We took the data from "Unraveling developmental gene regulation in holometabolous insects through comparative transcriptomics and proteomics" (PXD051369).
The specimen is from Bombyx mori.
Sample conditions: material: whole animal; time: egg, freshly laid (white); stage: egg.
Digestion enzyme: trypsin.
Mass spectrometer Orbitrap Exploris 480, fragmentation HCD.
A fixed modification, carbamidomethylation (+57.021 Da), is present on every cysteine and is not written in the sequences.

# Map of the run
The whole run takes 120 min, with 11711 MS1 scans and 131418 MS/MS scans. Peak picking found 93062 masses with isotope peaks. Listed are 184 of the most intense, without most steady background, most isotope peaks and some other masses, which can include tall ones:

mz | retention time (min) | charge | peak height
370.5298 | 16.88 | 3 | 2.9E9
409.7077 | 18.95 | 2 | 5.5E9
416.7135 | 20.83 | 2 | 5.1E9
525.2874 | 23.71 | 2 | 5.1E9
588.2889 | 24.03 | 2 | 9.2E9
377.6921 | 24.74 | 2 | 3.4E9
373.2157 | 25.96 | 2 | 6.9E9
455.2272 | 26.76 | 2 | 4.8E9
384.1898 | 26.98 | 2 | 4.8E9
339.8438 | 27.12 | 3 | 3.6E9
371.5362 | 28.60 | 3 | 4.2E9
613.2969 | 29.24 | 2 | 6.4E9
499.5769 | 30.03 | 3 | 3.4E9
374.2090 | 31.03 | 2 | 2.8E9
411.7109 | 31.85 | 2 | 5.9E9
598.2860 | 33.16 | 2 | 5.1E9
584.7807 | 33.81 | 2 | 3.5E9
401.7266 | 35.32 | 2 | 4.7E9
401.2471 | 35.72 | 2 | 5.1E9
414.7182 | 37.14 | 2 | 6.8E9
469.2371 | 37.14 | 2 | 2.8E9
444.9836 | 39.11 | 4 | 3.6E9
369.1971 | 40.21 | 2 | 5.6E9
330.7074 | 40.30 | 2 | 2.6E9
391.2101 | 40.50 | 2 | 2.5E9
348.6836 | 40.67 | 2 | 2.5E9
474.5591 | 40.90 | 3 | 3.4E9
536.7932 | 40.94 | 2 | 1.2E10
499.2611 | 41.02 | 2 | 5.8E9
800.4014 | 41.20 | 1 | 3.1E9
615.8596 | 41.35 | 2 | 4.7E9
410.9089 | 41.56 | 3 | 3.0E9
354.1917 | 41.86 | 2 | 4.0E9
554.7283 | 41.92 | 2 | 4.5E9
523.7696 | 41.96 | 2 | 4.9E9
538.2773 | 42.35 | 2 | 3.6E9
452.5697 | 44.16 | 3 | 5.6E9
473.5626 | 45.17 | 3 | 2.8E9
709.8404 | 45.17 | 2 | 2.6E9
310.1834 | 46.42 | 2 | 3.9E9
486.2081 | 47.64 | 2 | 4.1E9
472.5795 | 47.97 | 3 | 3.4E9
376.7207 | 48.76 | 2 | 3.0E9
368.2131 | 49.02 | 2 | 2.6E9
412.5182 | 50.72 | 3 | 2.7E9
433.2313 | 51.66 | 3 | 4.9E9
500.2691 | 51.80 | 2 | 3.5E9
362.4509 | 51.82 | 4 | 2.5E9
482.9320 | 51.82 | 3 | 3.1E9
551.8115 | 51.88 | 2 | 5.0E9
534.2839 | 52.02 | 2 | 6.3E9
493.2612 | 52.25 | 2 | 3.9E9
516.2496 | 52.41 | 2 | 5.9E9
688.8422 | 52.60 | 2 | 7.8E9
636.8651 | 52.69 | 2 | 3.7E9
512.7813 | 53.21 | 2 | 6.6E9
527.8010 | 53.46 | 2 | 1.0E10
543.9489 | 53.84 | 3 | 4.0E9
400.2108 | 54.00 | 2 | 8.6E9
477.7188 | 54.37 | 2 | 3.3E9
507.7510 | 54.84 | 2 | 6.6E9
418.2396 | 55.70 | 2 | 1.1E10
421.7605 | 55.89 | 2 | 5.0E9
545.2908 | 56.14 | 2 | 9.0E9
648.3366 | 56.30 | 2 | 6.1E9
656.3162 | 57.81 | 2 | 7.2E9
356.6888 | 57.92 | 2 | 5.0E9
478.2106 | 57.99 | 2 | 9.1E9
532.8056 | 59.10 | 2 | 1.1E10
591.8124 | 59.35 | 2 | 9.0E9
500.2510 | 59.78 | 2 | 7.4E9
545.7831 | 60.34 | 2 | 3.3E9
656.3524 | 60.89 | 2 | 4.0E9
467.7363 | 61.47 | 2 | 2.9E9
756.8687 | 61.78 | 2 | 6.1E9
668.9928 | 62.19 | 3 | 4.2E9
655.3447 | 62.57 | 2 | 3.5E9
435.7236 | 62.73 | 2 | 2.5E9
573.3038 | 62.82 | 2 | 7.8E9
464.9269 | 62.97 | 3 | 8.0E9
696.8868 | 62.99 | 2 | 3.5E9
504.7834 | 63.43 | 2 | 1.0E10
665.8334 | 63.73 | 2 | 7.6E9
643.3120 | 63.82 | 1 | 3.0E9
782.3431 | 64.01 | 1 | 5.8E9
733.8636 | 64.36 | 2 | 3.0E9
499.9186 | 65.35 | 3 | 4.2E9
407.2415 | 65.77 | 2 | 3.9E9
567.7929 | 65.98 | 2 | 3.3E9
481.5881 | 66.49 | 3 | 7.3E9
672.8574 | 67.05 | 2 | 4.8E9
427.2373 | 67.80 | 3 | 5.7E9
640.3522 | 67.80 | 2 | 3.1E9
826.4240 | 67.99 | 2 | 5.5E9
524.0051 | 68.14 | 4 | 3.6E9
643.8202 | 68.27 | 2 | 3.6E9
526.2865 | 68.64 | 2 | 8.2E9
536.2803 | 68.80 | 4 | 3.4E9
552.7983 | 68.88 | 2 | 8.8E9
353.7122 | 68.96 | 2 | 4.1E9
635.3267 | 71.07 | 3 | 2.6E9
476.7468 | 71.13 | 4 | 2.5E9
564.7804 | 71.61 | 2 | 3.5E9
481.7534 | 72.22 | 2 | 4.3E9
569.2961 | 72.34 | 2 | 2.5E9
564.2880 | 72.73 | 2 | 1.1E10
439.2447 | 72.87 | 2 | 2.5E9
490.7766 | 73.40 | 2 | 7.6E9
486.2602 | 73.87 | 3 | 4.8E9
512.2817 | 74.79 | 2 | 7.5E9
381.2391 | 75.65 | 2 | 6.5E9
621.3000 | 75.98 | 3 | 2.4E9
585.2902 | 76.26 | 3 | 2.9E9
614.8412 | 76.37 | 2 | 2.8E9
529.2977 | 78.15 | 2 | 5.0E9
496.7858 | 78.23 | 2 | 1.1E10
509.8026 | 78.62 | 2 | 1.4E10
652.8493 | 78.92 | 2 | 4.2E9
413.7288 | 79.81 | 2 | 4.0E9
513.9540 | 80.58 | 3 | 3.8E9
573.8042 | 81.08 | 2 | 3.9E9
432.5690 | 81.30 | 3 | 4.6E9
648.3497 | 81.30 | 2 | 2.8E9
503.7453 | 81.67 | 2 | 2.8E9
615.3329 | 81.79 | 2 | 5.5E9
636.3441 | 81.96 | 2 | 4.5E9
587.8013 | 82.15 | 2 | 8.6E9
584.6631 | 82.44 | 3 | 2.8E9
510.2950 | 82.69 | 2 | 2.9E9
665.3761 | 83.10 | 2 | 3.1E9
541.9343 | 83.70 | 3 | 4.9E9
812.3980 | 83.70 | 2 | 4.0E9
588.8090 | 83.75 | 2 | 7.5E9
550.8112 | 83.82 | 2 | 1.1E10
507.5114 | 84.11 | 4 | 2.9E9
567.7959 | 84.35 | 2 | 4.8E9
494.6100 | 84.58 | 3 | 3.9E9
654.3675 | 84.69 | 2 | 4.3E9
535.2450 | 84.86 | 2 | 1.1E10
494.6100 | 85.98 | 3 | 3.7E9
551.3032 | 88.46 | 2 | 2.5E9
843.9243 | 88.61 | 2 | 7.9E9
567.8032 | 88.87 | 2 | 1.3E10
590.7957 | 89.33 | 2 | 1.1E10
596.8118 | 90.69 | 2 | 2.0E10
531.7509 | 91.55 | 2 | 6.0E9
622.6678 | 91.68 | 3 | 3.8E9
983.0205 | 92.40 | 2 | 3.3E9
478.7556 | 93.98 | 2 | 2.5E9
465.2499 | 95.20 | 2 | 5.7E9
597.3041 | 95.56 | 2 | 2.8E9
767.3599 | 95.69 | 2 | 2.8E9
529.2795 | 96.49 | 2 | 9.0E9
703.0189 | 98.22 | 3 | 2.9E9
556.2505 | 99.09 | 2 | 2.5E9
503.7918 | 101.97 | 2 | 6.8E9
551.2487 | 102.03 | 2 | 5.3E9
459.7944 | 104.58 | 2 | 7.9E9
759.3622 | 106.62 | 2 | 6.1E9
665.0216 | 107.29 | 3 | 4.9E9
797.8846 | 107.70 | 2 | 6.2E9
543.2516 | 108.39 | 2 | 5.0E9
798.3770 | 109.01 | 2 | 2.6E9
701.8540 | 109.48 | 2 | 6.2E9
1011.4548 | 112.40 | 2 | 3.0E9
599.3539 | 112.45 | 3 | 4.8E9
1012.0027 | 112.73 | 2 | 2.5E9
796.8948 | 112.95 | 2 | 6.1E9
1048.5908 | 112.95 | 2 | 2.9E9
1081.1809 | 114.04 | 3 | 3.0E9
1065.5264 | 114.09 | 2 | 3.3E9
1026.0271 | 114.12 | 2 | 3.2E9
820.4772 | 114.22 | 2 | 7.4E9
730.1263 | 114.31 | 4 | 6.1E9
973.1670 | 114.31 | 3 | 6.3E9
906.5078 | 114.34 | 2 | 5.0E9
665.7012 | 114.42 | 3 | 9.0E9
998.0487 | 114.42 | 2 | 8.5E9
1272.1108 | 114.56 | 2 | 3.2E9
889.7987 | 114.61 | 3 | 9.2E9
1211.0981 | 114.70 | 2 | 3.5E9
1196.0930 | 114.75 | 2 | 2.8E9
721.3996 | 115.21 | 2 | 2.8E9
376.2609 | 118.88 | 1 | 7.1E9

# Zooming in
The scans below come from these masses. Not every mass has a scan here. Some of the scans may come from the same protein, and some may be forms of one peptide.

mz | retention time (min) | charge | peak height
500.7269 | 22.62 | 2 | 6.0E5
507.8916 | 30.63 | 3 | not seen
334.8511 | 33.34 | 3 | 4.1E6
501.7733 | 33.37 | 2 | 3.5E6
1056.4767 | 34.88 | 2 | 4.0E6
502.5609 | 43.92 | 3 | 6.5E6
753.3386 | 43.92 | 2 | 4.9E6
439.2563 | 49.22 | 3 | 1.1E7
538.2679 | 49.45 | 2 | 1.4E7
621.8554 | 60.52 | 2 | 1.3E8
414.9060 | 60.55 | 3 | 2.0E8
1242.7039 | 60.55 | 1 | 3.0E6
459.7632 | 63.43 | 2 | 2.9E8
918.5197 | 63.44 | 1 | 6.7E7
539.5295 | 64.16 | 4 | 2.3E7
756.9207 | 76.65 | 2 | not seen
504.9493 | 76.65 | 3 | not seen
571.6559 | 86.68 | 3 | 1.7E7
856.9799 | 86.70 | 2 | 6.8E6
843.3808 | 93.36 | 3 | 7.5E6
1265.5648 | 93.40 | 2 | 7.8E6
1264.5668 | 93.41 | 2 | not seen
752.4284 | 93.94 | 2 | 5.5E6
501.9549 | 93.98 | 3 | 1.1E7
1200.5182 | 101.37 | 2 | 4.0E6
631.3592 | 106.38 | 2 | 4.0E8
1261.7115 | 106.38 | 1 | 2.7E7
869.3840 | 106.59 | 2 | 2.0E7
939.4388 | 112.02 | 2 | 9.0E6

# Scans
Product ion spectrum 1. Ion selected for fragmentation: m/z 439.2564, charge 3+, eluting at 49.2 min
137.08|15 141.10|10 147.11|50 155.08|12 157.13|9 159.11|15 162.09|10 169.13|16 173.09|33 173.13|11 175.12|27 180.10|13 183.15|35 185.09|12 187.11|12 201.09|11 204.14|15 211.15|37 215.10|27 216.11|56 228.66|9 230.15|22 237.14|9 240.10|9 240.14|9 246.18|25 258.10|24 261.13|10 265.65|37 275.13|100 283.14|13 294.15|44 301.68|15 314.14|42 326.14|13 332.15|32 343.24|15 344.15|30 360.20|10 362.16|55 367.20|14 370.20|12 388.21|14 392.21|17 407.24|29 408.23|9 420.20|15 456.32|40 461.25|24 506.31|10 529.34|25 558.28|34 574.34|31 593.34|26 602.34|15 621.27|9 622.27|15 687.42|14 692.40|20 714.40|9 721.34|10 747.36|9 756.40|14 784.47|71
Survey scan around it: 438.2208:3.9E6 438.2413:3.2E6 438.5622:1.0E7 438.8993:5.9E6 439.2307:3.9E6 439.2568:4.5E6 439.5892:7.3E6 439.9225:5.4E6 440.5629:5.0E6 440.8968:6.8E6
Proposed peptide: HHIASNSLPIVK
Confidence: almost certain
Explained peaks: y_1 = 147.11, y_4^2 = 228.66, y_2 = 246.18, b_2 = 275.13, b_3-H2O = 370.20, b_3 = 388.21, y_4 = 456.32, b_7 = 747.36

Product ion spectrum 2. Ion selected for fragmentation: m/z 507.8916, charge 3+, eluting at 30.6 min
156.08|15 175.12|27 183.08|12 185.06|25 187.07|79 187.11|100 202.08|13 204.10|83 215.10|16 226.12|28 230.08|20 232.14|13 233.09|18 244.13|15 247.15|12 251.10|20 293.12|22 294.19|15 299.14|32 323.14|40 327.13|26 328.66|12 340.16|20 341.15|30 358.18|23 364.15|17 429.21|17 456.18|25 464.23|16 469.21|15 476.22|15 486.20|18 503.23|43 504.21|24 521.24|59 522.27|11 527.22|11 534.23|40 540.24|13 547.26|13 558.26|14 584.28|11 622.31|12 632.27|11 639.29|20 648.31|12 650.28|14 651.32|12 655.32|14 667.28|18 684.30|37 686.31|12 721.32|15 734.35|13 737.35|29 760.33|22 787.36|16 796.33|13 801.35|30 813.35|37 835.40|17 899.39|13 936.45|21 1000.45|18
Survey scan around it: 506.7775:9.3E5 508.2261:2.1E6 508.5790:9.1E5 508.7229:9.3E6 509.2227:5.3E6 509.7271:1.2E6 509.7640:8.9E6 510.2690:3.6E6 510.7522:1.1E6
Proposed peptide: YDDKTTM[+15.9949]ENNFK
Confidence: highly likely
Explained peaks: a_2 = 251.10, y_2 = 294.19, b_4-H2O = 504.21, y_4 = 522.27, y_5 = 651.32, y_6-CH4SO = 734.35, y_7-CH4SO = 835.40, y_7 = 899.39, y_8-CH4SO = 936.45, y_8 = 1000.45

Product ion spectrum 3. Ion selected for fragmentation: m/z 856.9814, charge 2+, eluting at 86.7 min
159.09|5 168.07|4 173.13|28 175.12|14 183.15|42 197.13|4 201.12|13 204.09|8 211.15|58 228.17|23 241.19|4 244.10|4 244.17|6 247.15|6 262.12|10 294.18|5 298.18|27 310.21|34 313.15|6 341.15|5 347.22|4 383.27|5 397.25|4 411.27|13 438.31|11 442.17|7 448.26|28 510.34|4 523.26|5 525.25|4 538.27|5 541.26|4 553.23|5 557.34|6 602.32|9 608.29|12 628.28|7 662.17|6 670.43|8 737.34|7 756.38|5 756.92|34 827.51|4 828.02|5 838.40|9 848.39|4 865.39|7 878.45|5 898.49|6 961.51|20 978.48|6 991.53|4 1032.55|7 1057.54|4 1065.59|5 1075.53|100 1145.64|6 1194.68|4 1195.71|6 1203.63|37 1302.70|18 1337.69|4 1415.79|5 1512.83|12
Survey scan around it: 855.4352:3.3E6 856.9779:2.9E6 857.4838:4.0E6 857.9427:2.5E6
Proposed peptide: SLPIVKPLQECPGFK
Confidence: almost certain
Explained peaks: a_2 = 173.13, internal LP-CO = 183.15, b_2 = 201.12, internal LP = 211.15, internal VK = 228.17, y_2 = 294.18, b_3 = 298.18, internal PIV = 310.21, a_4 = 383.27, b_4 = 411.27, internal PIVK = 438.31, y_4 = 448.26, b_5 = 510.34, y_9^2 = 538.27, y_10^2 = 602.32, y_5 = 608.29, internal PLQEC = 628.28, y_6 = 737.34, y_13^2 = 756.92, y_7 = 865.39, y_8 = 978.48, y_9 = 1075.53, y_10 = 1203.63, y_11 = 1302.70, y_12 = 1415.79, y_13 = 1512.83

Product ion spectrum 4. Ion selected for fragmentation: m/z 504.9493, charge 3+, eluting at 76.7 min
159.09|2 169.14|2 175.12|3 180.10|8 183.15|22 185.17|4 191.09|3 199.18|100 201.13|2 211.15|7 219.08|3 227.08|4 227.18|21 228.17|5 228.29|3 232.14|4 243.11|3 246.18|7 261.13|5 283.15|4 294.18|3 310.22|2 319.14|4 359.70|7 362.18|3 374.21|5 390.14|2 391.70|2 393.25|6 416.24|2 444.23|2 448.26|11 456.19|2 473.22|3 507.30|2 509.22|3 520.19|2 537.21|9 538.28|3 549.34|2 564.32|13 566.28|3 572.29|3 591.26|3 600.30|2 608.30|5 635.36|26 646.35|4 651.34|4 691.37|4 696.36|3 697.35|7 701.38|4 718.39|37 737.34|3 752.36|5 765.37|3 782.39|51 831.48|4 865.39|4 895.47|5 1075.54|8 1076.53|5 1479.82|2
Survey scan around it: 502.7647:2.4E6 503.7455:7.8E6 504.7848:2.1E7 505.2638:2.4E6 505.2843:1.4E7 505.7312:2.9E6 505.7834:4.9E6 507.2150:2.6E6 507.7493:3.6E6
Compared with scan 3, this peptide measures about 200.12 Da lighter. The peaks in common include that scan's y_2, y_4, y_5, y_6, y_7, y_9 and y_9^2. Shifted by that mass: that scan's b_4 to 211.15 (b_2 here), b_5 to 310.22 (b_3 here).
Proposed peptide: PIVKPLQECPGFK
Confidence: highly likely
Explained peaks: a_2 = 183.15, b_2 = 211.15, y_2 = 294.18, b_3 = 310.22, y_4 = 448.26, y_9^2 = 538.28, y_5-NH3 = 591.26, y_5 = 608.30, y_6 = 737.34, y_7 = 865.39, y_9 = 1075.54

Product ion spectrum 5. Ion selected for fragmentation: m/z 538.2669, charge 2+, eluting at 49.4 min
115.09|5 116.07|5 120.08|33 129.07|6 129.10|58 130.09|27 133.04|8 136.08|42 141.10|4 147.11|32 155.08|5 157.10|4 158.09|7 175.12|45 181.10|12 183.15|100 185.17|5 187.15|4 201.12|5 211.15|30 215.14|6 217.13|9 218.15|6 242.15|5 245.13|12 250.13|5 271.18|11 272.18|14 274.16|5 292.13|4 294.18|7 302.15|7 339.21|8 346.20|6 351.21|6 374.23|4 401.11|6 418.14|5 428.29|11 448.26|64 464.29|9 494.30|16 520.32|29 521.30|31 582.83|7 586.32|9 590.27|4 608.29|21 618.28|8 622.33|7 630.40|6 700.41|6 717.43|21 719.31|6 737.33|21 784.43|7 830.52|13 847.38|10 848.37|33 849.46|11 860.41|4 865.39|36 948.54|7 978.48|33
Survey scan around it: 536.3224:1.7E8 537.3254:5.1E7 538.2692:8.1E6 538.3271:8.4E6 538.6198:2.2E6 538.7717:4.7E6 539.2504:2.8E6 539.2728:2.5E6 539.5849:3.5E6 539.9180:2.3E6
Against scan 4, this peptide measures about 437.31 Da lighter. Shared peaks include scan 4's b_2, y_2, y_4, y_5, y_6 and y_7.
Proposed peptide: PLQECPGFK
Confidence: almost certain
Explained peaks: F immonium = 120.08, y_1-H2O = 129.10, y_1-NH3 = 130.09, C(cam) immonium = 133.04, y_1 = 147.11, internal PG = 155.08, a_2 = 183.15, b_2 = 211.15, internal LQ = 242.15, y_2 = 294.18, internal PGF = 302.15, b_3 = 339.21, y_3 = 351.21, internal QEC = 418.14, y_4 = 448.26, y_5 = 608.29, y_6 = 737.33, y_7-H2O = 847.38, y_7-NH3 = 848.37, y_7 = 865.39, y_8 = 978.48

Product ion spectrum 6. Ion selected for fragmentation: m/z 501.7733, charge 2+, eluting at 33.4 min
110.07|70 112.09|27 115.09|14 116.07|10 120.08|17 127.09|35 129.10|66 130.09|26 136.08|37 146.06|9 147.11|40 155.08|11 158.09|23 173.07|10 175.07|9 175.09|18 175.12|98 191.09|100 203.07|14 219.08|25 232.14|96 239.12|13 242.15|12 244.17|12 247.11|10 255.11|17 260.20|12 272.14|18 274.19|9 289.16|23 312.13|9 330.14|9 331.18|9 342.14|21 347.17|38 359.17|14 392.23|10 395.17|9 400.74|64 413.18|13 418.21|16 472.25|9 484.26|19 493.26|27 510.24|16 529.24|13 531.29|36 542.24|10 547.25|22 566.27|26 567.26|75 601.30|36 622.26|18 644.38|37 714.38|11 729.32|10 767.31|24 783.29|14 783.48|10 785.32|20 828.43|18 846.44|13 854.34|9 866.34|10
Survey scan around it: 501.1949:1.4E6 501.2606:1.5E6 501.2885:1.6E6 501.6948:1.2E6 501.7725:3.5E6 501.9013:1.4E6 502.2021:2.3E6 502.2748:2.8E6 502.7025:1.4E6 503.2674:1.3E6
Proposed peptide: SDRIEINR
Confidence: almost certain
Explained peaks: R-NH3 immonium = 112.09, y_1-NH3 = 158.09, a_2 = 175.07, y_1 = 175.12, b_2 = 203.07, y_2-NH3 = 272.14, y_2 = 289.16, a_3 = 331.18, b_3-NH3 = 342.14, b_3 = 359.17, y_6-NH3^2 = 392.23, y_6^2 = 400.74, b_4 = 472.25, prec-NH3^2 = 493.26, y_4 = 531.29, b_5 = 601.30, y_5 = 644.38, b_6 = 714.38, b_7 = 828.43

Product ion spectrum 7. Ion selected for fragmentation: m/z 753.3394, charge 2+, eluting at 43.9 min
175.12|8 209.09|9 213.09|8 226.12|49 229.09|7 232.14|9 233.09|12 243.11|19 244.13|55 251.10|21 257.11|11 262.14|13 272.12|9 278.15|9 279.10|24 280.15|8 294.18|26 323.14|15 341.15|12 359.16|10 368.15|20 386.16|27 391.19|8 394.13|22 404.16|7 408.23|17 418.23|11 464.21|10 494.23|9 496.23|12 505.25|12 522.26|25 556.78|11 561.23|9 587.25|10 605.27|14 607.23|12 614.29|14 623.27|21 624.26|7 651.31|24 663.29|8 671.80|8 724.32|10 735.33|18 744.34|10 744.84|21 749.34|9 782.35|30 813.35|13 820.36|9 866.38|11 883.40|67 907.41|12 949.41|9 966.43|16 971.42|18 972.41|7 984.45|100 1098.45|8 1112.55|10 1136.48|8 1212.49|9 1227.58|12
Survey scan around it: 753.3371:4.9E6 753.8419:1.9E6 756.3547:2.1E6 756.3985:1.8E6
Compared with scan 2, this peptide measures about 15.99 Da lighter. The peaks in common include that scan's y_2 and y_5. Shifted by that mass: that scan's y_7 to 883.40, y_8 to 984.45.
Proposed peptide: YDDKTTMENNFK
Confidence: almost certain
Explained peaks: internal NN = 229.09, internal DK = 244.13, a_2 = 251.10, b_2 = 279.10, y_2 = 294.18, internal DDK = 359.16, y_3-NH3 = 391.19, b_3 = 394.13, y_3 = 408.23, y_4-NH3 = 505.25, y_9^2 = 556.78, b_5-H2O = 605.27, y_10^2 = 614.29, b_5 = 623.27, y_5 = 651.31, y_11-NH3^2 = 663.29, y_11^2 = 671.80, b_6 = 724.32, prec-H2O^2 = 744.34, y_6 = 782.35, y_7-NH3 = 866.38, y_7 = 883.40, y_8-H2O = 966.43, y_8 = 984.45, b_9 = 1098.45, y_9 = 1112.55, b_10 = 1212.49, y_10 = 1227.58

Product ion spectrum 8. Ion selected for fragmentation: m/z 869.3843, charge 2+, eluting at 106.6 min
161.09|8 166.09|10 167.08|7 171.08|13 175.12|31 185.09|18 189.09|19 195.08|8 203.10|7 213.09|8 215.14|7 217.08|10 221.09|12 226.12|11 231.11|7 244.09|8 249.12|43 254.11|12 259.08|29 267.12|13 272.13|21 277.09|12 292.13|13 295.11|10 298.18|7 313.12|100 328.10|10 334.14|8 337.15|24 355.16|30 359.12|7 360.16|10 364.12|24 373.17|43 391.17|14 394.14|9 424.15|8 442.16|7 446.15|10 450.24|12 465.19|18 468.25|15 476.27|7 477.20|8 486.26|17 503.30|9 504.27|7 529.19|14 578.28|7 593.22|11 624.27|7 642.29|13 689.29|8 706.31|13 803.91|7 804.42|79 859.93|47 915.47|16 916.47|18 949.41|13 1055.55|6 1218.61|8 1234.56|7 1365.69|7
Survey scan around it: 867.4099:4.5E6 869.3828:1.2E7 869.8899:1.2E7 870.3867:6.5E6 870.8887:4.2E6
Proposed peptide: STTTLSDNEFLSEM[+15.9949]F
Confidence: almost certain
Explained peaks: a_2 = 161.09, y_1 = 166.09, b_2-H2O = 171.08, b_2 = 189.09, y_2-CH4SO = 249.12, b_3-H2O = 272.13, y_2-H2O = 295.11, y_2 = 313.12, internal DNE = 359.12, internal SEM[+15.9949] = 364.12, b_4-H2O = 373.17, y_3-H2O = 424.15, y_3 = 442.16, internal SDNE = 446.15, internal LSEM[+15.9949] = 477.20, b_5-H2O = 486.26, b_5 = 504.27, y_4 = 529.19, y_5-CH4SO = 578.28, y_5-H2O = 624.27, y_5 = 642.29, b_9 = 949.41

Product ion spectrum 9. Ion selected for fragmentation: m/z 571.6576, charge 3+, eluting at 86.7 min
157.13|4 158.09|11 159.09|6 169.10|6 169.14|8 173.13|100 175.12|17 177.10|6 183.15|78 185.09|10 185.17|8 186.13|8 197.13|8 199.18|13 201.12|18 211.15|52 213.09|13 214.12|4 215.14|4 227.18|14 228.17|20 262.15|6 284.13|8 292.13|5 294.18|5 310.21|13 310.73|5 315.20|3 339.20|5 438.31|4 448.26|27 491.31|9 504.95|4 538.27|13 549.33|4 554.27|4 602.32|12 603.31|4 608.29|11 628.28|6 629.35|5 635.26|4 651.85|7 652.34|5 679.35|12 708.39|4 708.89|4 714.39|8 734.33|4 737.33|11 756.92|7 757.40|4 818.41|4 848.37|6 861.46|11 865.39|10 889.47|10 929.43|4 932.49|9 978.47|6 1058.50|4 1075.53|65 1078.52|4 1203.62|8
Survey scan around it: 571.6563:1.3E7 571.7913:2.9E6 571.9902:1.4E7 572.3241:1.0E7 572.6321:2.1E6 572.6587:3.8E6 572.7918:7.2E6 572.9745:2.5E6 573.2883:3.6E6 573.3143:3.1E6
The same neutral mass as scan 3, at another charge and at about the same time. Recurring here: scan 3's y_6, y_7, y_8, y_9, y_9^2, y_10, y_10^2 and y_13^2.
Proposed peptide: SLPIVKPLQECPGFK
Confidence: almost certain
Explained peaks: a_2 = 173.13, internal LP-CO = 183.15, b_2 = 201.12, internal LP = 211.15, internal VK = 228.17, y_2 = 294.18, internal PIV = 310.21, internal PLQ = 339.20, internal PIVK = 438.31, y_4 = 448.26, y_13^3 = 504.95, y_9^2 = 538.27, y_10^2 = 602.32, y_5 = 608.29, internal PLQEC = 628.28, y_11^2 = 651.85, y_12^2 = 708.39, y_12^2+i = 708.89, y_6 = 737.33, y_13^2 = 756.92, y_7-NH3 = 848.37, y_7 = 865.39, y_8 = 978.47, y_9-NH3 = 1058.50, y_9 = 1075.53, y_10 = 1203.62

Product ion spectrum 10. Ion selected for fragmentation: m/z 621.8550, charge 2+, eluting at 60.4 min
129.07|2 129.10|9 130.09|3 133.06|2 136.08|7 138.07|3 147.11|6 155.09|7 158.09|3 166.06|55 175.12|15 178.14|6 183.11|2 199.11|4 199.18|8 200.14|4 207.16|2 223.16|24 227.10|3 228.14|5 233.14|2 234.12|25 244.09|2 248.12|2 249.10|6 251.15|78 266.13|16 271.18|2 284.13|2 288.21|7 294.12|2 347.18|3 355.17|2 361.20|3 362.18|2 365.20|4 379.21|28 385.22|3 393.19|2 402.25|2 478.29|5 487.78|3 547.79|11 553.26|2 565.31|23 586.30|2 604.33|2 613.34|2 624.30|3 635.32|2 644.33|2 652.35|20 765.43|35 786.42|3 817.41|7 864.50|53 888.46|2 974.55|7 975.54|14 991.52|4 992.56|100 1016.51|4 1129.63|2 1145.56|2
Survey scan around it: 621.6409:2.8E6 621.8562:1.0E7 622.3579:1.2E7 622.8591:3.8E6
Proposed peptide: IHQVISYNLR
Confidence: almost certain
Explained peaks: Y immonium = 136.08, y_1-NH3 = 158.09, y_1 = 175.12, internal QV-CO = 200.14, a_2 = 223.16, internal QV = 228.14, b_2-H2O = 233.14, b_2 = 251.15, internal HQ = 266.13, y_2-NH3 = 271.18, y_2 = 288.21, b_3-H2O = 361.20, b_3-NH3 = 362.18, internal HQV = 365.20, b_3 = 379.21, y_3-NH3 = 385.22, y_3 = 402.25, y_8-H2O^2 = 487.78, y_4 = 565.31, prec-NH3^2 = 613.34, y_5-NH3 = 635.32, y_5 = 652.35, y_6 = 765.43, y_7 = 864.50, y_8-H2O = 974.55, y_8-NH3 = 975.54, y_8 = 992.56, y_9 = 1129.63

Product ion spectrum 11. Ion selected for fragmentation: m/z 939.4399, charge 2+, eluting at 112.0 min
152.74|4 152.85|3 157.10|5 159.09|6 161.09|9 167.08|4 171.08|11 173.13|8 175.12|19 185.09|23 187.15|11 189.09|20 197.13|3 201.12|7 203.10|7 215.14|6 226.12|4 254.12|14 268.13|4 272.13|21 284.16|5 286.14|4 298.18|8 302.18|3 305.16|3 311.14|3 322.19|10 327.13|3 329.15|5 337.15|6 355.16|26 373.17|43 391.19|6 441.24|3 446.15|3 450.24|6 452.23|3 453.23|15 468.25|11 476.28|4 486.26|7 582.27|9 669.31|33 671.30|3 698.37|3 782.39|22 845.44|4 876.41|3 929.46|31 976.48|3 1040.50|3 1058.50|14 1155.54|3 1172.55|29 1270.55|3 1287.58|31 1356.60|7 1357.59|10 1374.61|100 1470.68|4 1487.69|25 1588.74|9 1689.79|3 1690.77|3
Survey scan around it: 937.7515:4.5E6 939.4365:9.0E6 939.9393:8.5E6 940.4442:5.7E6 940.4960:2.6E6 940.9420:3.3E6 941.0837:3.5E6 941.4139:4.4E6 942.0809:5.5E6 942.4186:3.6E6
Relative to scan 8, the neutral mass is about 140.11 Da heavier. Shared peaks include scan 8's b_2. Moved by the same mass: scan 8's y_2 to 453.23 (y_3 here), y_3 to 582.27 (y_4 here), y_4 to 669.31 (y_5 here), y_5 to 782.39 (y_6 here).
Proposed peptide: STTTLSDNEFLSEMFR
Confidence: almost certain
Explained peaks: a_2 = 161.09, b_2-H2O = 171.08, internal LS-CO = 173.13, y_1 = 175.12, internal TT-H2O = 185.09, internal TL-CO = 187.15, b_2 = 189.09, internal TL-H2O = 197.13, internal LS = 201.12, internal TT = 203.10, internal TL = 215.14, b_3-H2O = 272.13, internal TLS-H2O = 284.16, internal TLS = 302.18, y_2-NH3 = 305.16, y_2 = 322.19, b_4-H2O = 373.17, b_4 = 391.19, internal SDNE = 446.15, y_3 = 453.23, b_5-H2O = 486.26, y_4 = 582.27, y_5 = 669.31, y_6 = 782.39, y_7 = 929.46, y_8-H2O = 1040.50, y_8 = 1058.50, y_9 = 1172.55, y_10-NH3 = 1270.55, y_10 = 1287.58, y_11-H2O = 1356.60, y_11-NH3 = 1357.59, y_11 = 1374.61, y_12-NH3 = 1470.68, y_12 = 1487.69, y_13 = 1588.74, y_14 = 1689.79

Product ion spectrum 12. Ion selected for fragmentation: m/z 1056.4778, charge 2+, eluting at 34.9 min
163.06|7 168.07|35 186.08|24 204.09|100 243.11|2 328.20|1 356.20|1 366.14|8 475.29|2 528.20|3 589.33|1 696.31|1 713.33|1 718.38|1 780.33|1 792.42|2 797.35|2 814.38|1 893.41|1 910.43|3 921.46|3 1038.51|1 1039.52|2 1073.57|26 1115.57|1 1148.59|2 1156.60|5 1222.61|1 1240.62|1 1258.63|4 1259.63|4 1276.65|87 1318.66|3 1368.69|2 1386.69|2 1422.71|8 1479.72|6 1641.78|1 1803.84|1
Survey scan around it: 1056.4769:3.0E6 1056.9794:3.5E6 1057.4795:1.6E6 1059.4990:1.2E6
Proposed peptide: GANIEN[+1038.3751]NTLK
Confidence: highly likely
Explained peaks: oxonium HexNAc-2H2O = 168.07, oxonium HexNAc-H2O = 186.08, oxonium HexNAc = 204.09, b_3 = 243.11, a_4 = 328.20, b_4 = 356.20, oxonium HexHexNAc = 366.14, y_4 = 475.29, oxonium Hex2HexNAc = 528.20, y_5 = 589.33, b_7 = 713.33, y_6 = 718.38, b_8-NH3 = 797.35, b_8 = 814.38, b_9-NH3 = 910.43, Y0 = 1073.57, Y1 = 1276.65, Y1+Fuc = 1422.71, Y2 = 1479.72, Y3 = 1641.78, Y4 = 1803.84

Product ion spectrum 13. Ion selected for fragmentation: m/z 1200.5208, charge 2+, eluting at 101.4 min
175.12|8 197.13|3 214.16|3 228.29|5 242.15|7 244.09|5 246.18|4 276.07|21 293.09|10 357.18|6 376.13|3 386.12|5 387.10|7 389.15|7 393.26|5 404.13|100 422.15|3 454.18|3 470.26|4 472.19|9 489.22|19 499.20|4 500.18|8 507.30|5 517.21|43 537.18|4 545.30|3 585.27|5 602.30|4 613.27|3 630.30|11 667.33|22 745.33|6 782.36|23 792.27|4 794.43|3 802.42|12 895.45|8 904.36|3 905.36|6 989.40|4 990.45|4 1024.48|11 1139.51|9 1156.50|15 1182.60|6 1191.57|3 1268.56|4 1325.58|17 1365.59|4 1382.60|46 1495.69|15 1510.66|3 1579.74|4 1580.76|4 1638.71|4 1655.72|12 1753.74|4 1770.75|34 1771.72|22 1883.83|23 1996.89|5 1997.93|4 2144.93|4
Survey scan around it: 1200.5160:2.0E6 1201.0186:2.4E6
Proposed peptide: CDQIIDCLGGEDEIDCNFVK
Confidence: almost certain
Explained peaks: internal QI-CO = 214.16, internal QI = 242.15, internal DQ = 244.09, y_2 = 246.18, b_2 = 276.07, internal DQI = 357.18, a_3 = 376.13, b_3-H2O = 386.12, b_3-NH3 = 387.10, internal IDC = 389.15, y_3 = 393.26, b_3 = 404.13, internal CNF = 422.15, internal DQII = 470.26, a_4 = 489.22, b_4-H2O = 499.20, b_4-NH3 = 500.18, y_4 = 507.30, b_4 = 517.21, internal DCNF = 537.18, a_5 = 602.30, b_5-NH3 = 613.27, b_5 = 630.30, y_5 = 667.33, b_6 = 745.33, y_6 = 782.36, y_7 = 895.45, b_7 = 905.36, y_17-NH3^2 = 990.45, y_8 = 1024.48, y_9 = 1139.51, y_10 = 1268.56, y_11 = 1325.58, y_12-NH3 = 1365.59, y_12 = 1382.60, y_13 = 1495.69, y_14-NH3 = 1638.71, y_14 = 1655.72, y_15-NH3 = 1753.74, y_15 = 1770.75, y_16 = 1883.83, y_17 = 1996.89

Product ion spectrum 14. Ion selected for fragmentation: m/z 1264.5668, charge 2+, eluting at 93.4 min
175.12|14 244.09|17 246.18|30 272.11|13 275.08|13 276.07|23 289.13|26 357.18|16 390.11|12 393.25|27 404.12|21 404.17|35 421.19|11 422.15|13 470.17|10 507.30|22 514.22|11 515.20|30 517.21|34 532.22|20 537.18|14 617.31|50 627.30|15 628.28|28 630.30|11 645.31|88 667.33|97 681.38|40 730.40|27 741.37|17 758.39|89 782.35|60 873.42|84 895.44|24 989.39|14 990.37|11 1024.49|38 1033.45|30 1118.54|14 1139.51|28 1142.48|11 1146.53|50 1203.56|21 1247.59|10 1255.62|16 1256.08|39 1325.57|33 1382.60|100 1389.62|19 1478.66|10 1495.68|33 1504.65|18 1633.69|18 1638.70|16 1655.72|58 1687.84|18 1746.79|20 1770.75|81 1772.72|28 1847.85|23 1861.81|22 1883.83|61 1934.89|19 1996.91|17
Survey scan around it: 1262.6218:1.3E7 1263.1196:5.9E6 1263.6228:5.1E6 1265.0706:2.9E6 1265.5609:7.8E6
Against scan 13, the neutral mass is about 128.09 Da heavier. The peaks in common include scan 13's y_9, y_11, y_12, y_13, y_14, y_15, y_16 and y_17. Moved by the same mass: scan 13's b_2 to 404.17 (b_3 here), b_3 to 532.22 (b_4 here), b_4 to 645.31 (b_5 here), b_5 to 758.39 (b_6 here), b_6 to 873.42 (b_7 here).
Proposed peptide: KCDQIIDCLGGEDEIDCNFVK
Confidence: almost certain
Explained peaks: internal DQ = 244.09, y_2 = 246.18, b_2-NH3 = 272.11, internal CN = 275.08, internal CD = 276.07, b_2 = 289.13, internal DQI = 357.18, internal DCN = 390.11, y_3 = 393.25, b_3 = 404.17, y_4 = 507.30, b_4-H2O = 514.22, b_4-NH3 = 515.20, internal CDQI = 517.21, b_4 = 532.22, internal DCNF = 537.18, a_5 = 617.31, b_5-H2O = 627.30, b_5-NH3 = 628.28, b_5 = 645.31, y_5 = 667.33, a_6 = 730.40, b_6-NH3 = 741.37, b_6 = 758.39, y_6 = 782.35, b_7 = 873.42, y_7 = 895.44, y_8 = 1024.49, b_8 = 1033.45, a_9 = 1118.54, y_9 = 1139.51, b_9 = 1146.53, b_10 = 1203.56, y_11 = 1325.57, y_12 = 1382.60, b_12 = 1389.62, y_13-NH3 = 1478.66, y_13 = 1495.68, b_13 = 1504.65, b_14 = 1633.69, y_14-NH3 = 1638.70, y_14 = 1655.72, b_15 = 1746.79, y_15 = 1770.75, b_16 = 1861.81, y_16 = 1883.83, y_17 = 1996.91

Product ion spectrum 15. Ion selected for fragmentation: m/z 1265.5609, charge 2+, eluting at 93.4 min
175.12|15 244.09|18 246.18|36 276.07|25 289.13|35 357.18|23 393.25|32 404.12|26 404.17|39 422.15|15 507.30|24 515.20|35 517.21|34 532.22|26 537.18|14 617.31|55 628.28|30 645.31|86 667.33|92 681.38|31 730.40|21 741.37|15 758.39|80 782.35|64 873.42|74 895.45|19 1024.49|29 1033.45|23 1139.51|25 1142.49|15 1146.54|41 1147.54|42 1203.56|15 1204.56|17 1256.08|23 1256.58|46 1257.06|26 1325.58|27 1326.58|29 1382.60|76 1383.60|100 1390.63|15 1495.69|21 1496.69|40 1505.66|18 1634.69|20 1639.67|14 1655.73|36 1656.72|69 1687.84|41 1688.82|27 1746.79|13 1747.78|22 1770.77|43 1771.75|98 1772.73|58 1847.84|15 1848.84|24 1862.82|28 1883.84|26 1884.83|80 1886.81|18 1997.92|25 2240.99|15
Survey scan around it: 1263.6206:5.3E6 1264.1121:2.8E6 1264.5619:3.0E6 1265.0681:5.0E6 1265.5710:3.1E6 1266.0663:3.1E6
Proposed peptide: KCDQIIDCLGGEDEIDCNFVK as its M+2 isotope
Confidence: highly likely
Explained peaks: internal DQ = 244.09, y_2 = 246.18, internal CD = 276.07, b_2 = 289.13, internal DQI = 357.18, y_3 = 393.25, b_3 = 404.17, y_4 = 507.30, b_4-NH3 = 515.20, internal CDQI = 517.21, b_4 = 532.22, a_5 = 617.31, b_5-NH3 = 628.28, b_5 = 645.31, y_5 = 667.33, b_6-NH3 = 741.37, b_6 = 758.39, y_6 = 782.35, b_7 = 873.42, y_7 = 895.45, y_8 = 1024.49, b_8 = 1033.45, y_9 = 1139.51, b_9 = 1146.54, b_9+i = 1147.54, b_10 = 1203.56, b_10+i = 1204.56, y_11 = 1325.58, y_11+i = 1326.58, y_12 = 1382.60, y_12+i = 1383.60, y_13 = 1495.69, y_13+i = 1496.69, y_14 = 1655.73, b_15 = 1746.79, y_16 = 1883.84

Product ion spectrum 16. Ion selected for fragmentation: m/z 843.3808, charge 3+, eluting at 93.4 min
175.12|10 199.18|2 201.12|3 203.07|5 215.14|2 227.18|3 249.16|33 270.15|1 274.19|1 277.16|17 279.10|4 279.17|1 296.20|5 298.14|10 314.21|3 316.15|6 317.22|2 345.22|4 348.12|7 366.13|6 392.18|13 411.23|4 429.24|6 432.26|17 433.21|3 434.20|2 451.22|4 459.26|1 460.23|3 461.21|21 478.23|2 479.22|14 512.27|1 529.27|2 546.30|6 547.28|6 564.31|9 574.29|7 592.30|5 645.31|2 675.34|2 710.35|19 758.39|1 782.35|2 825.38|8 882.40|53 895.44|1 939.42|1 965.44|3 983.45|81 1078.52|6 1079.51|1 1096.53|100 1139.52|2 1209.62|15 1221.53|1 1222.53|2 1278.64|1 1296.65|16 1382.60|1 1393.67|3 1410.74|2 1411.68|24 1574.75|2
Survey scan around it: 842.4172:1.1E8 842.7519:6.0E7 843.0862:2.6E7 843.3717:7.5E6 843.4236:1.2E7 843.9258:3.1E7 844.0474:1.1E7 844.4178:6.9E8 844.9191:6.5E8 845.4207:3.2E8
Same neutral mass as scan 14, in a different charge state and at about the same time. Shared peaks include that scan's b_5, b_6, y_6, y_7, y_9 and y_12.
Proposed peptide: KCDQIIDCLGGEDEIDCNFVK
Confidence: highly likely
Explained peaks: b_5 = 645.31, b_6 = 758.39, y_6 = 782.35, y_7 = 895.44, y_9 = 1139.52, y_12 = 1382.60
Another precursor seems to contribute: LYNSILTGDYDSAVR [z=2] - y_1 = 175.12, y_2 = 274.19, b_2 = 277.16, y_4 = 432.26, b_4 = 478.23, y_6 = 710.35, y_7 = 825.38, y_8 = 882.40, y_9 = 983.45, y_10 = 1096.53, y_11 = 1209.62, y_12 = 1296.65

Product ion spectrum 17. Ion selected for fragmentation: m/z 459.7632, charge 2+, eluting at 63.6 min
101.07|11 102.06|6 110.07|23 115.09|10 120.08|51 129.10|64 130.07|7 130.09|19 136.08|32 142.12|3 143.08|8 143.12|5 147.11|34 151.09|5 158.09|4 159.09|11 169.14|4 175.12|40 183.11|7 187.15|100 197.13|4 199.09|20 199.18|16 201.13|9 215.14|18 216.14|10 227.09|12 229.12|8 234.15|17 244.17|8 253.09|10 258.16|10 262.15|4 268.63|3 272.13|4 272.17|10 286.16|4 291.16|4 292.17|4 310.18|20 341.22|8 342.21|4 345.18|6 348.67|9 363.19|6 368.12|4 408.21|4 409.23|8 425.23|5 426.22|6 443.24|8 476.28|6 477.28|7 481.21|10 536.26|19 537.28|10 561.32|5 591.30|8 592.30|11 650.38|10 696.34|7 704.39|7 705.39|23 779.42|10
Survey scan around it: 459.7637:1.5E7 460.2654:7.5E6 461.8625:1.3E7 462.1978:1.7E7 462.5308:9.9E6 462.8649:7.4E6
Proposed peptide: TLIDIESK
Confidence: almost certain
Explained peaks: E immonium = 102.06, y_1-H2O = 129.10, y_1-NH3 = 130.09, y_1 = 147.11, a_2 = 187.15, b_2-H2O = 197.13, b_2 = 215.14, y_2-H2O = 216.14, y_2 = 234.15, internal LID = 342.21, y_3-H2O = 345.18, y_3 = 363.19, y_7^2 = 409.23, b_4-H2O = 425.23, b_4 = 443.24, y_4 = 476.28, y_5 = 591.30, y_6 = 704.39

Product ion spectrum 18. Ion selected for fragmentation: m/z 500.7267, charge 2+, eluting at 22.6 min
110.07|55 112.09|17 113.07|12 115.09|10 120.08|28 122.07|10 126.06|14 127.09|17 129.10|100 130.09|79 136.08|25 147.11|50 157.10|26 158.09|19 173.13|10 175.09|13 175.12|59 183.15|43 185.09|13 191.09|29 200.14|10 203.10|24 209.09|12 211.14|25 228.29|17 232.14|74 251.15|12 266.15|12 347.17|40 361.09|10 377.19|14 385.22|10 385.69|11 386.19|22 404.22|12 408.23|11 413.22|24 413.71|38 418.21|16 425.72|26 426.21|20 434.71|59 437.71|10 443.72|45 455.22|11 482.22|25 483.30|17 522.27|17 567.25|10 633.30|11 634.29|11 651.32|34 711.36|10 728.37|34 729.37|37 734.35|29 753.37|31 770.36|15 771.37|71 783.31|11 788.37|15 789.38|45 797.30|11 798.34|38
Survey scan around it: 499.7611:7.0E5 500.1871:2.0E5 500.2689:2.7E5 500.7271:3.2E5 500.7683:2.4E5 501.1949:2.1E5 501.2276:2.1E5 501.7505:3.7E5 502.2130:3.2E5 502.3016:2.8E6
Proposed peptide: TTM[+15.9949]ENNFK
Confidence: highly likely
Explained peaks: F immonium = 120.08, y_1-H2O = 129.10, y_1-NH3 = 130.09, y_1 = 147.11, b_2-H2O = 185.09, b_2 = 203.10, y_3 = 408.23, y_4 = 522.27, y_5-H2O = 633.30, y_5-NH3 = 634.29, y_5 = 651.32, y_6-CH4SO = 734.35, y_6 = 798.34

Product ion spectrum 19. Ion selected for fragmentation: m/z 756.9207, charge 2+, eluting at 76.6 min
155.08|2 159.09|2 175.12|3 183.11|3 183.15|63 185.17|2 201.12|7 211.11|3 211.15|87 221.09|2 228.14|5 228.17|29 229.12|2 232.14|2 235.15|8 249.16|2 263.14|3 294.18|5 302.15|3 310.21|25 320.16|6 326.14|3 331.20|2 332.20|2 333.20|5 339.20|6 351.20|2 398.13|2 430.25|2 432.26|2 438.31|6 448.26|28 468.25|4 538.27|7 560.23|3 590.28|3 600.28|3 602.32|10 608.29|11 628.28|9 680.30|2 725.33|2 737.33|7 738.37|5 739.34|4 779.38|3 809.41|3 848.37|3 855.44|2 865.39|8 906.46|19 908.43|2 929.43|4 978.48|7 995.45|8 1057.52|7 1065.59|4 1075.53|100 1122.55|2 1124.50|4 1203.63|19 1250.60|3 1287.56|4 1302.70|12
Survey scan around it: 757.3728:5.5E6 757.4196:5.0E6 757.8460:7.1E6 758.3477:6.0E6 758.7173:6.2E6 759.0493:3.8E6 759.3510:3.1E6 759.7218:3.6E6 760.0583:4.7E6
Same neutral mass as scan 4, at another charge and at about the same time. Shared peaks include that scan's b_3, y_2, y_4, y_5, y_6, y_7, y_9 and y_9^2.
Proposed peptide: PIVKPLQECPGFK
Confidence: almost certain
Explained peaks: internal PG = 155.08, a_2 = 183.15, b_2 = 211.15, internal VK = 228.17, y_2 = 294.18, internal PGF = 302.15, b_3 = 310.21, y_3-H2O = 333.20, internal PLQ = 339.20, y_3 = 351.20, y_4-H2O = 430.25, b_4 = 438.31, y_4 = 448.26, internal PLQE = 468.25, y_9^2 = 538.27, y_10^2 = 602.32, y_5 = 608.29, internal PLQEC = 628.28, internal PLQECP = 725.33, y_6 = 737.33, y_7-NH3 = 848.37, y_7 = 865.39, y_8 = 978.48, y_9-H2O = 1057.52, b_9 = 1065.59, y_9 = 1075.53, y_10 = 1203.63, y_11 = 1302.70

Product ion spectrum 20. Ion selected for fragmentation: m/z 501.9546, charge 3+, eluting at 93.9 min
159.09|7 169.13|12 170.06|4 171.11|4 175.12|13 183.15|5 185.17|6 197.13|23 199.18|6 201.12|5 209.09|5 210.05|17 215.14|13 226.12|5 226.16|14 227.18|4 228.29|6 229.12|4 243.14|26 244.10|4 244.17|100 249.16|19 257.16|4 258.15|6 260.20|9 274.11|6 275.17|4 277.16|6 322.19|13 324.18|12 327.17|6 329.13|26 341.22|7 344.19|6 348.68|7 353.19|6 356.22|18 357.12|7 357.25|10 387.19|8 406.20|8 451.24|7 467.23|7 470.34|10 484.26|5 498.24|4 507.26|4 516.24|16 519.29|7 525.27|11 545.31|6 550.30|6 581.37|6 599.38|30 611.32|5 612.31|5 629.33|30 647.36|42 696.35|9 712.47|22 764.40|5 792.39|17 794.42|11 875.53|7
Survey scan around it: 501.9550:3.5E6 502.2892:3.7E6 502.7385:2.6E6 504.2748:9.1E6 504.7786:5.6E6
Proposed peptide: NKSEGLYIELLPK
Confidence: almost certain
Explained peaks: b_2-NH3 = 226.12, y_2-H2O = 226.16, y_2 = 244.17, internal SEG = 274.11, internal IEL = 356.22, y_3 = 357.25, internal SEGL = 387.19, internal YIE = 406.20, y_4 = 470.34, b_5-H2O = 498.24, b_5 = 516.24, y_5-H2O = 581.37, y_5 = 599.38, b_6-H2O = 611.32, b_6 = 629.33, y_6 = 712.47, a_7 = 764.40, b_7 = 792.39, y_7 = 875.53

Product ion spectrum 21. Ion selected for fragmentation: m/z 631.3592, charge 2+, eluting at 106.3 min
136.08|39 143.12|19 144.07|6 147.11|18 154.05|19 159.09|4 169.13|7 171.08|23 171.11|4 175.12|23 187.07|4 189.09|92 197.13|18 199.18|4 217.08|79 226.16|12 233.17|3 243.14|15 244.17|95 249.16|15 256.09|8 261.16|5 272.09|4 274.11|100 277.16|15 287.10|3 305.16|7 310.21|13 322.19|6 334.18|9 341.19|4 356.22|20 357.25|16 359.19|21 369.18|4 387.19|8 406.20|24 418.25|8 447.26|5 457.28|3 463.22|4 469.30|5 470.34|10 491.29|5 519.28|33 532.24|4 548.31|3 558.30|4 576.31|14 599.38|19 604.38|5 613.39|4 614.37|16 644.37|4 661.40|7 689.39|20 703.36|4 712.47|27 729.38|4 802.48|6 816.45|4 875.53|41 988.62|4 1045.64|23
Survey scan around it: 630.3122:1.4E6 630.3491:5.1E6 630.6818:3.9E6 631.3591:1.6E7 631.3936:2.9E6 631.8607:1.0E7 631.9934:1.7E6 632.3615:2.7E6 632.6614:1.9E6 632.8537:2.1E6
Relative to scan 20, the neutral mass is about 242.14 Da lighter. Shared peaks include scan 20's y_2, y_3, y_4, y_5, y_6 and y_7. Moved by the same mass: scan 20's b_5 to 274.11 (b_3 here), b_6 to 387.19 (b_4 here).
Proposed peptide: SEGLYIELLPK
Confidence: almost certain
Explained peaks: Y immonium = 136.08, internal GL-CO = 143.12, y_1 = 147.11, internal GL = 171.11, internal EG = 187.07, a_2 = 189.09, b_2 = 217.08, y_2-H2O = 226.16, internal IE = 243.14, y_2 = 244.17, internal LY-CO = 249.16, b_3-H2O = 256.09, b_3 = 274.11, internal LY = 277.16, internal GLY = 334.18, internal IEL = 356.22, y_3 = 357.25, a_4 = 359.19, b_4-H2O = 369.18, b_4 = 387.19, internal YIE = 406.20, internal GLYI = 447.26, internal EGLY = 463.22, internal IELL = 469.30, y_4 = 470.34, internal LYIE = 519.28, b_5-H2O = 532.24, y_5 = 599.38, y_6 = 712.47, y_7 = 875.53, y_8 = 988.62, y_9 = 1045.64

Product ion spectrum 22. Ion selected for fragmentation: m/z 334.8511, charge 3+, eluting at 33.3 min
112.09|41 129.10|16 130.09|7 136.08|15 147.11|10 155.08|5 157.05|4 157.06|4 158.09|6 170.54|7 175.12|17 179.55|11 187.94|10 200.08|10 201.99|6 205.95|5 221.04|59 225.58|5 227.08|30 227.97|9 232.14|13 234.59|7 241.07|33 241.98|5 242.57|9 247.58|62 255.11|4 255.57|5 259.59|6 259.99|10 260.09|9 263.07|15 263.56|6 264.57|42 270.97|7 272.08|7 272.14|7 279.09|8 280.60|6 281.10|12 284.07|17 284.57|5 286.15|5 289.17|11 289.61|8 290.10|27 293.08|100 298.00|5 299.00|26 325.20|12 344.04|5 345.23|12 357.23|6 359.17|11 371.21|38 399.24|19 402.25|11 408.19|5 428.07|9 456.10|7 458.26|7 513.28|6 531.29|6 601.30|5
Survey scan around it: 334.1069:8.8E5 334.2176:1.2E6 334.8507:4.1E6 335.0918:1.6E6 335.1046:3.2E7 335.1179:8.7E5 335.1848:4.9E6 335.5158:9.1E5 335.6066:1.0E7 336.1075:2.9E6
Same neutral mass as scan 6, at another charge and at about the same time. Shared peaks include that scan's b_3, b_5, y_1, y_2 and y_4.
Proposed peptide: SDRIEINR
Confidence: highly likely
Explained peaks: R-NH3 immonium = 112.09, y_1-NH3 = 158.09, y_1 = 175.12, y_2-NH3 = 272.14, y_2 = 289.17, b_3 = 359.17, y_3 = 402.25, y_7^2 = 458.26, y_4-H2O = 513.28, y_4 = 531.29, b_5 = 601.30

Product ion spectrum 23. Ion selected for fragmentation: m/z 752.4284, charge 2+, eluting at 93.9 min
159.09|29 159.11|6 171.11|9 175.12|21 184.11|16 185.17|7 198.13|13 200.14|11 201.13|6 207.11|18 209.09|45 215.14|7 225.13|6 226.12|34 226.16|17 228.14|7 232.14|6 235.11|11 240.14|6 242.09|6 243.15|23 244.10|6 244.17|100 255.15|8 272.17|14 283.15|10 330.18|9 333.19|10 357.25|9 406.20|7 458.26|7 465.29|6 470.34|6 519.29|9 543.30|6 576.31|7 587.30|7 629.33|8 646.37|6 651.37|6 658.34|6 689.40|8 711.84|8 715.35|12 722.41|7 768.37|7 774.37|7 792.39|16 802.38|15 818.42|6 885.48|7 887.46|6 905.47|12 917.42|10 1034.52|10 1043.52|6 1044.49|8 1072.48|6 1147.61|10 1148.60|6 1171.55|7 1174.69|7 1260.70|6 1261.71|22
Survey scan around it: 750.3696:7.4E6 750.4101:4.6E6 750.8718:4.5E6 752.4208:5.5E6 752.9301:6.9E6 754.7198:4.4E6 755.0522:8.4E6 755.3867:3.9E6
Same neutral mass as scan 20, at another charge and at about the same time. Recurring here: that scan's b_6, b_7, y_2, y_3 and y_4.
Proposed peptide: NKSEGLYIELLPK
Confidence: almost certain
Explained peaks: b_2-H2O = 225.13, b_2-NH3 = 226.12, y_2-H2O = 226.16, b_2 = 243.15, y_2 = 244.17, b_3 = 330.18, y_3 = 357.25, internal YIE = 406.20, y_4 = 470.34, internal LYIE = 519.29, b_6 = 629.33, b_7-H2O = 774.37, b_7 = 792.39, b_8-H2O = 887.46, b_8 = 905.47, b_9 = 1034.52, b_10 = 1147.61, y_10 = 1174.69, b_11 = 1260.70, y_11 = 1261.71

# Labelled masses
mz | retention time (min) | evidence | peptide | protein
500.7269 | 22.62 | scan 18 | TTM[+15.9949]ENNFK | Serine protease nudel (A0A8R2C6P3)
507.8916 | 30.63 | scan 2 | YDDKTTM[+15.9949]ENNFK | Serine protease nudel (A0A8R2C6P3)
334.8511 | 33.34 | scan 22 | SDRIEINR | Serine protease nudel (A0A8R2C6P3)
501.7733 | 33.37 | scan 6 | SDRIEINR | Serine protease nudel (A0A8R2C6P3)
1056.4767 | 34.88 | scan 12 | GANIEN[+1038.3751]NTLK | Serine protease nudel (A0A8R2C6P3)
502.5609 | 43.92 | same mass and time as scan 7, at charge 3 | YDDKTTMENNFK | Serine protease nudel (A0A8R2C6P3)
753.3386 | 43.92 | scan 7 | YDDKTTMENNFK | Serine protease nudel (A0A8R2C6P3)
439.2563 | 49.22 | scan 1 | HHIASNSLPIVK | Serine protease nudel (A0A8R2C6P3)
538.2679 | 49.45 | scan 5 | PLQECPGFK | Serine protease nudel (A0A8R2C6P3)
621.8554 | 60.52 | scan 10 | IHQVISYNLR | Serine protease nudel (A0A8R2C6P3)
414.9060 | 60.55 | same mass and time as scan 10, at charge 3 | IHQVISYNLR | Serine protease nudel (A0A8R2C6P3)
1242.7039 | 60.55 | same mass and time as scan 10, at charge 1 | IHQVISYNLR | Serine protease nudel (A0A8R2C6P3)
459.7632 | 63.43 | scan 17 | TLIDIESK | Serine protease nudel (A0A8R2C6P3)
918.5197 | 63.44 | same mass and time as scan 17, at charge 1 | TLIDIESK | Serine protease nudel (A0A8R2C6P3)
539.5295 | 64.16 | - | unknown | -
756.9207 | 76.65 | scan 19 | PIVKPLQECPGFK | Serine protease nudel (A0A8R2C6P3)
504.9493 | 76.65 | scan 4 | PIVKPLQECPGFK | Serine protease nudel (A0A8R2C6P3)
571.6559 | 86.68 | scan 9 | SLPIVKPLQECPGFK | Serine protease nudel (A0A8R2C6P3)
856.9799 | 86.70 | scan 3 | SLPIVKPLQECPGFK | Serine protease nudel (A0A8R2C6P3)
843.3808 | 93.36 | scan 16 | KCDQIIDCLGGEDEIDCNFVK | Serine protease nudel (A0A8R2C6P3)
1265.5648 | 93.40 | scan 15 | KCDQIIDCLGGEDEIDCNFVK as its M+2 isotope | Serine protease nudel (A0A8R2C6P3)
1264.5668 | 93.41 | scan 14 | KCDQIIDCLGGEDEIDCNFVK | Serine protease nudel (A0A8R2C6P3)
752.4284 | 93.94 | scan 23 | NKSEGLYIELLPK | Serine protease nudel (A0A8R2C6P3)
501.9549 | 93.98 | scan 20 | NKSEGLYIELLPK | Serine protease nudel (A0A8R2C6P3)
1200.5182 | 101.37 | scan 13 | CDQIIDCLGGEDEIDCNFVK | Serine protease nudel (A0A8R2C6P3)
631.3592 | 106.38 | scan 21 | SEGLYIELLPK | Serine protease nudel (A0A8R2C6P3)
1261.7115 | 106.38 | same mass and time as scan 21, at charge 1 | SEGLYIELLPK | Serine protease nudel (A0A8R2C6P3)
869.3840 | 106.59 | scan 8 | STTTLSDNEFLSEM[+15.9949]F | Serine protease nudel (A0A8R2C6P3)
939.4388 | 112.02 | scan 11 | STTTLSDNEFLSEMFR | Serine protease nudel (A0A8R2C6P3)

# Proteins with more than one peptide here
- Scans 1, 2, 3, 4, 5, 6, 7, 8, 9, 10, 11, 12, 13, 14, 15, 16, 17, 18, 19, 20, 21, 22 and 23: 16 peptides of Serine protease nudel (692672, A0A8R2C6P3). These scans cover residues 868-888, 902-938, 943-950, 954-963, 985-996, 1177-1189, 1223-1230 and 1265-1274 of its 2014 residues.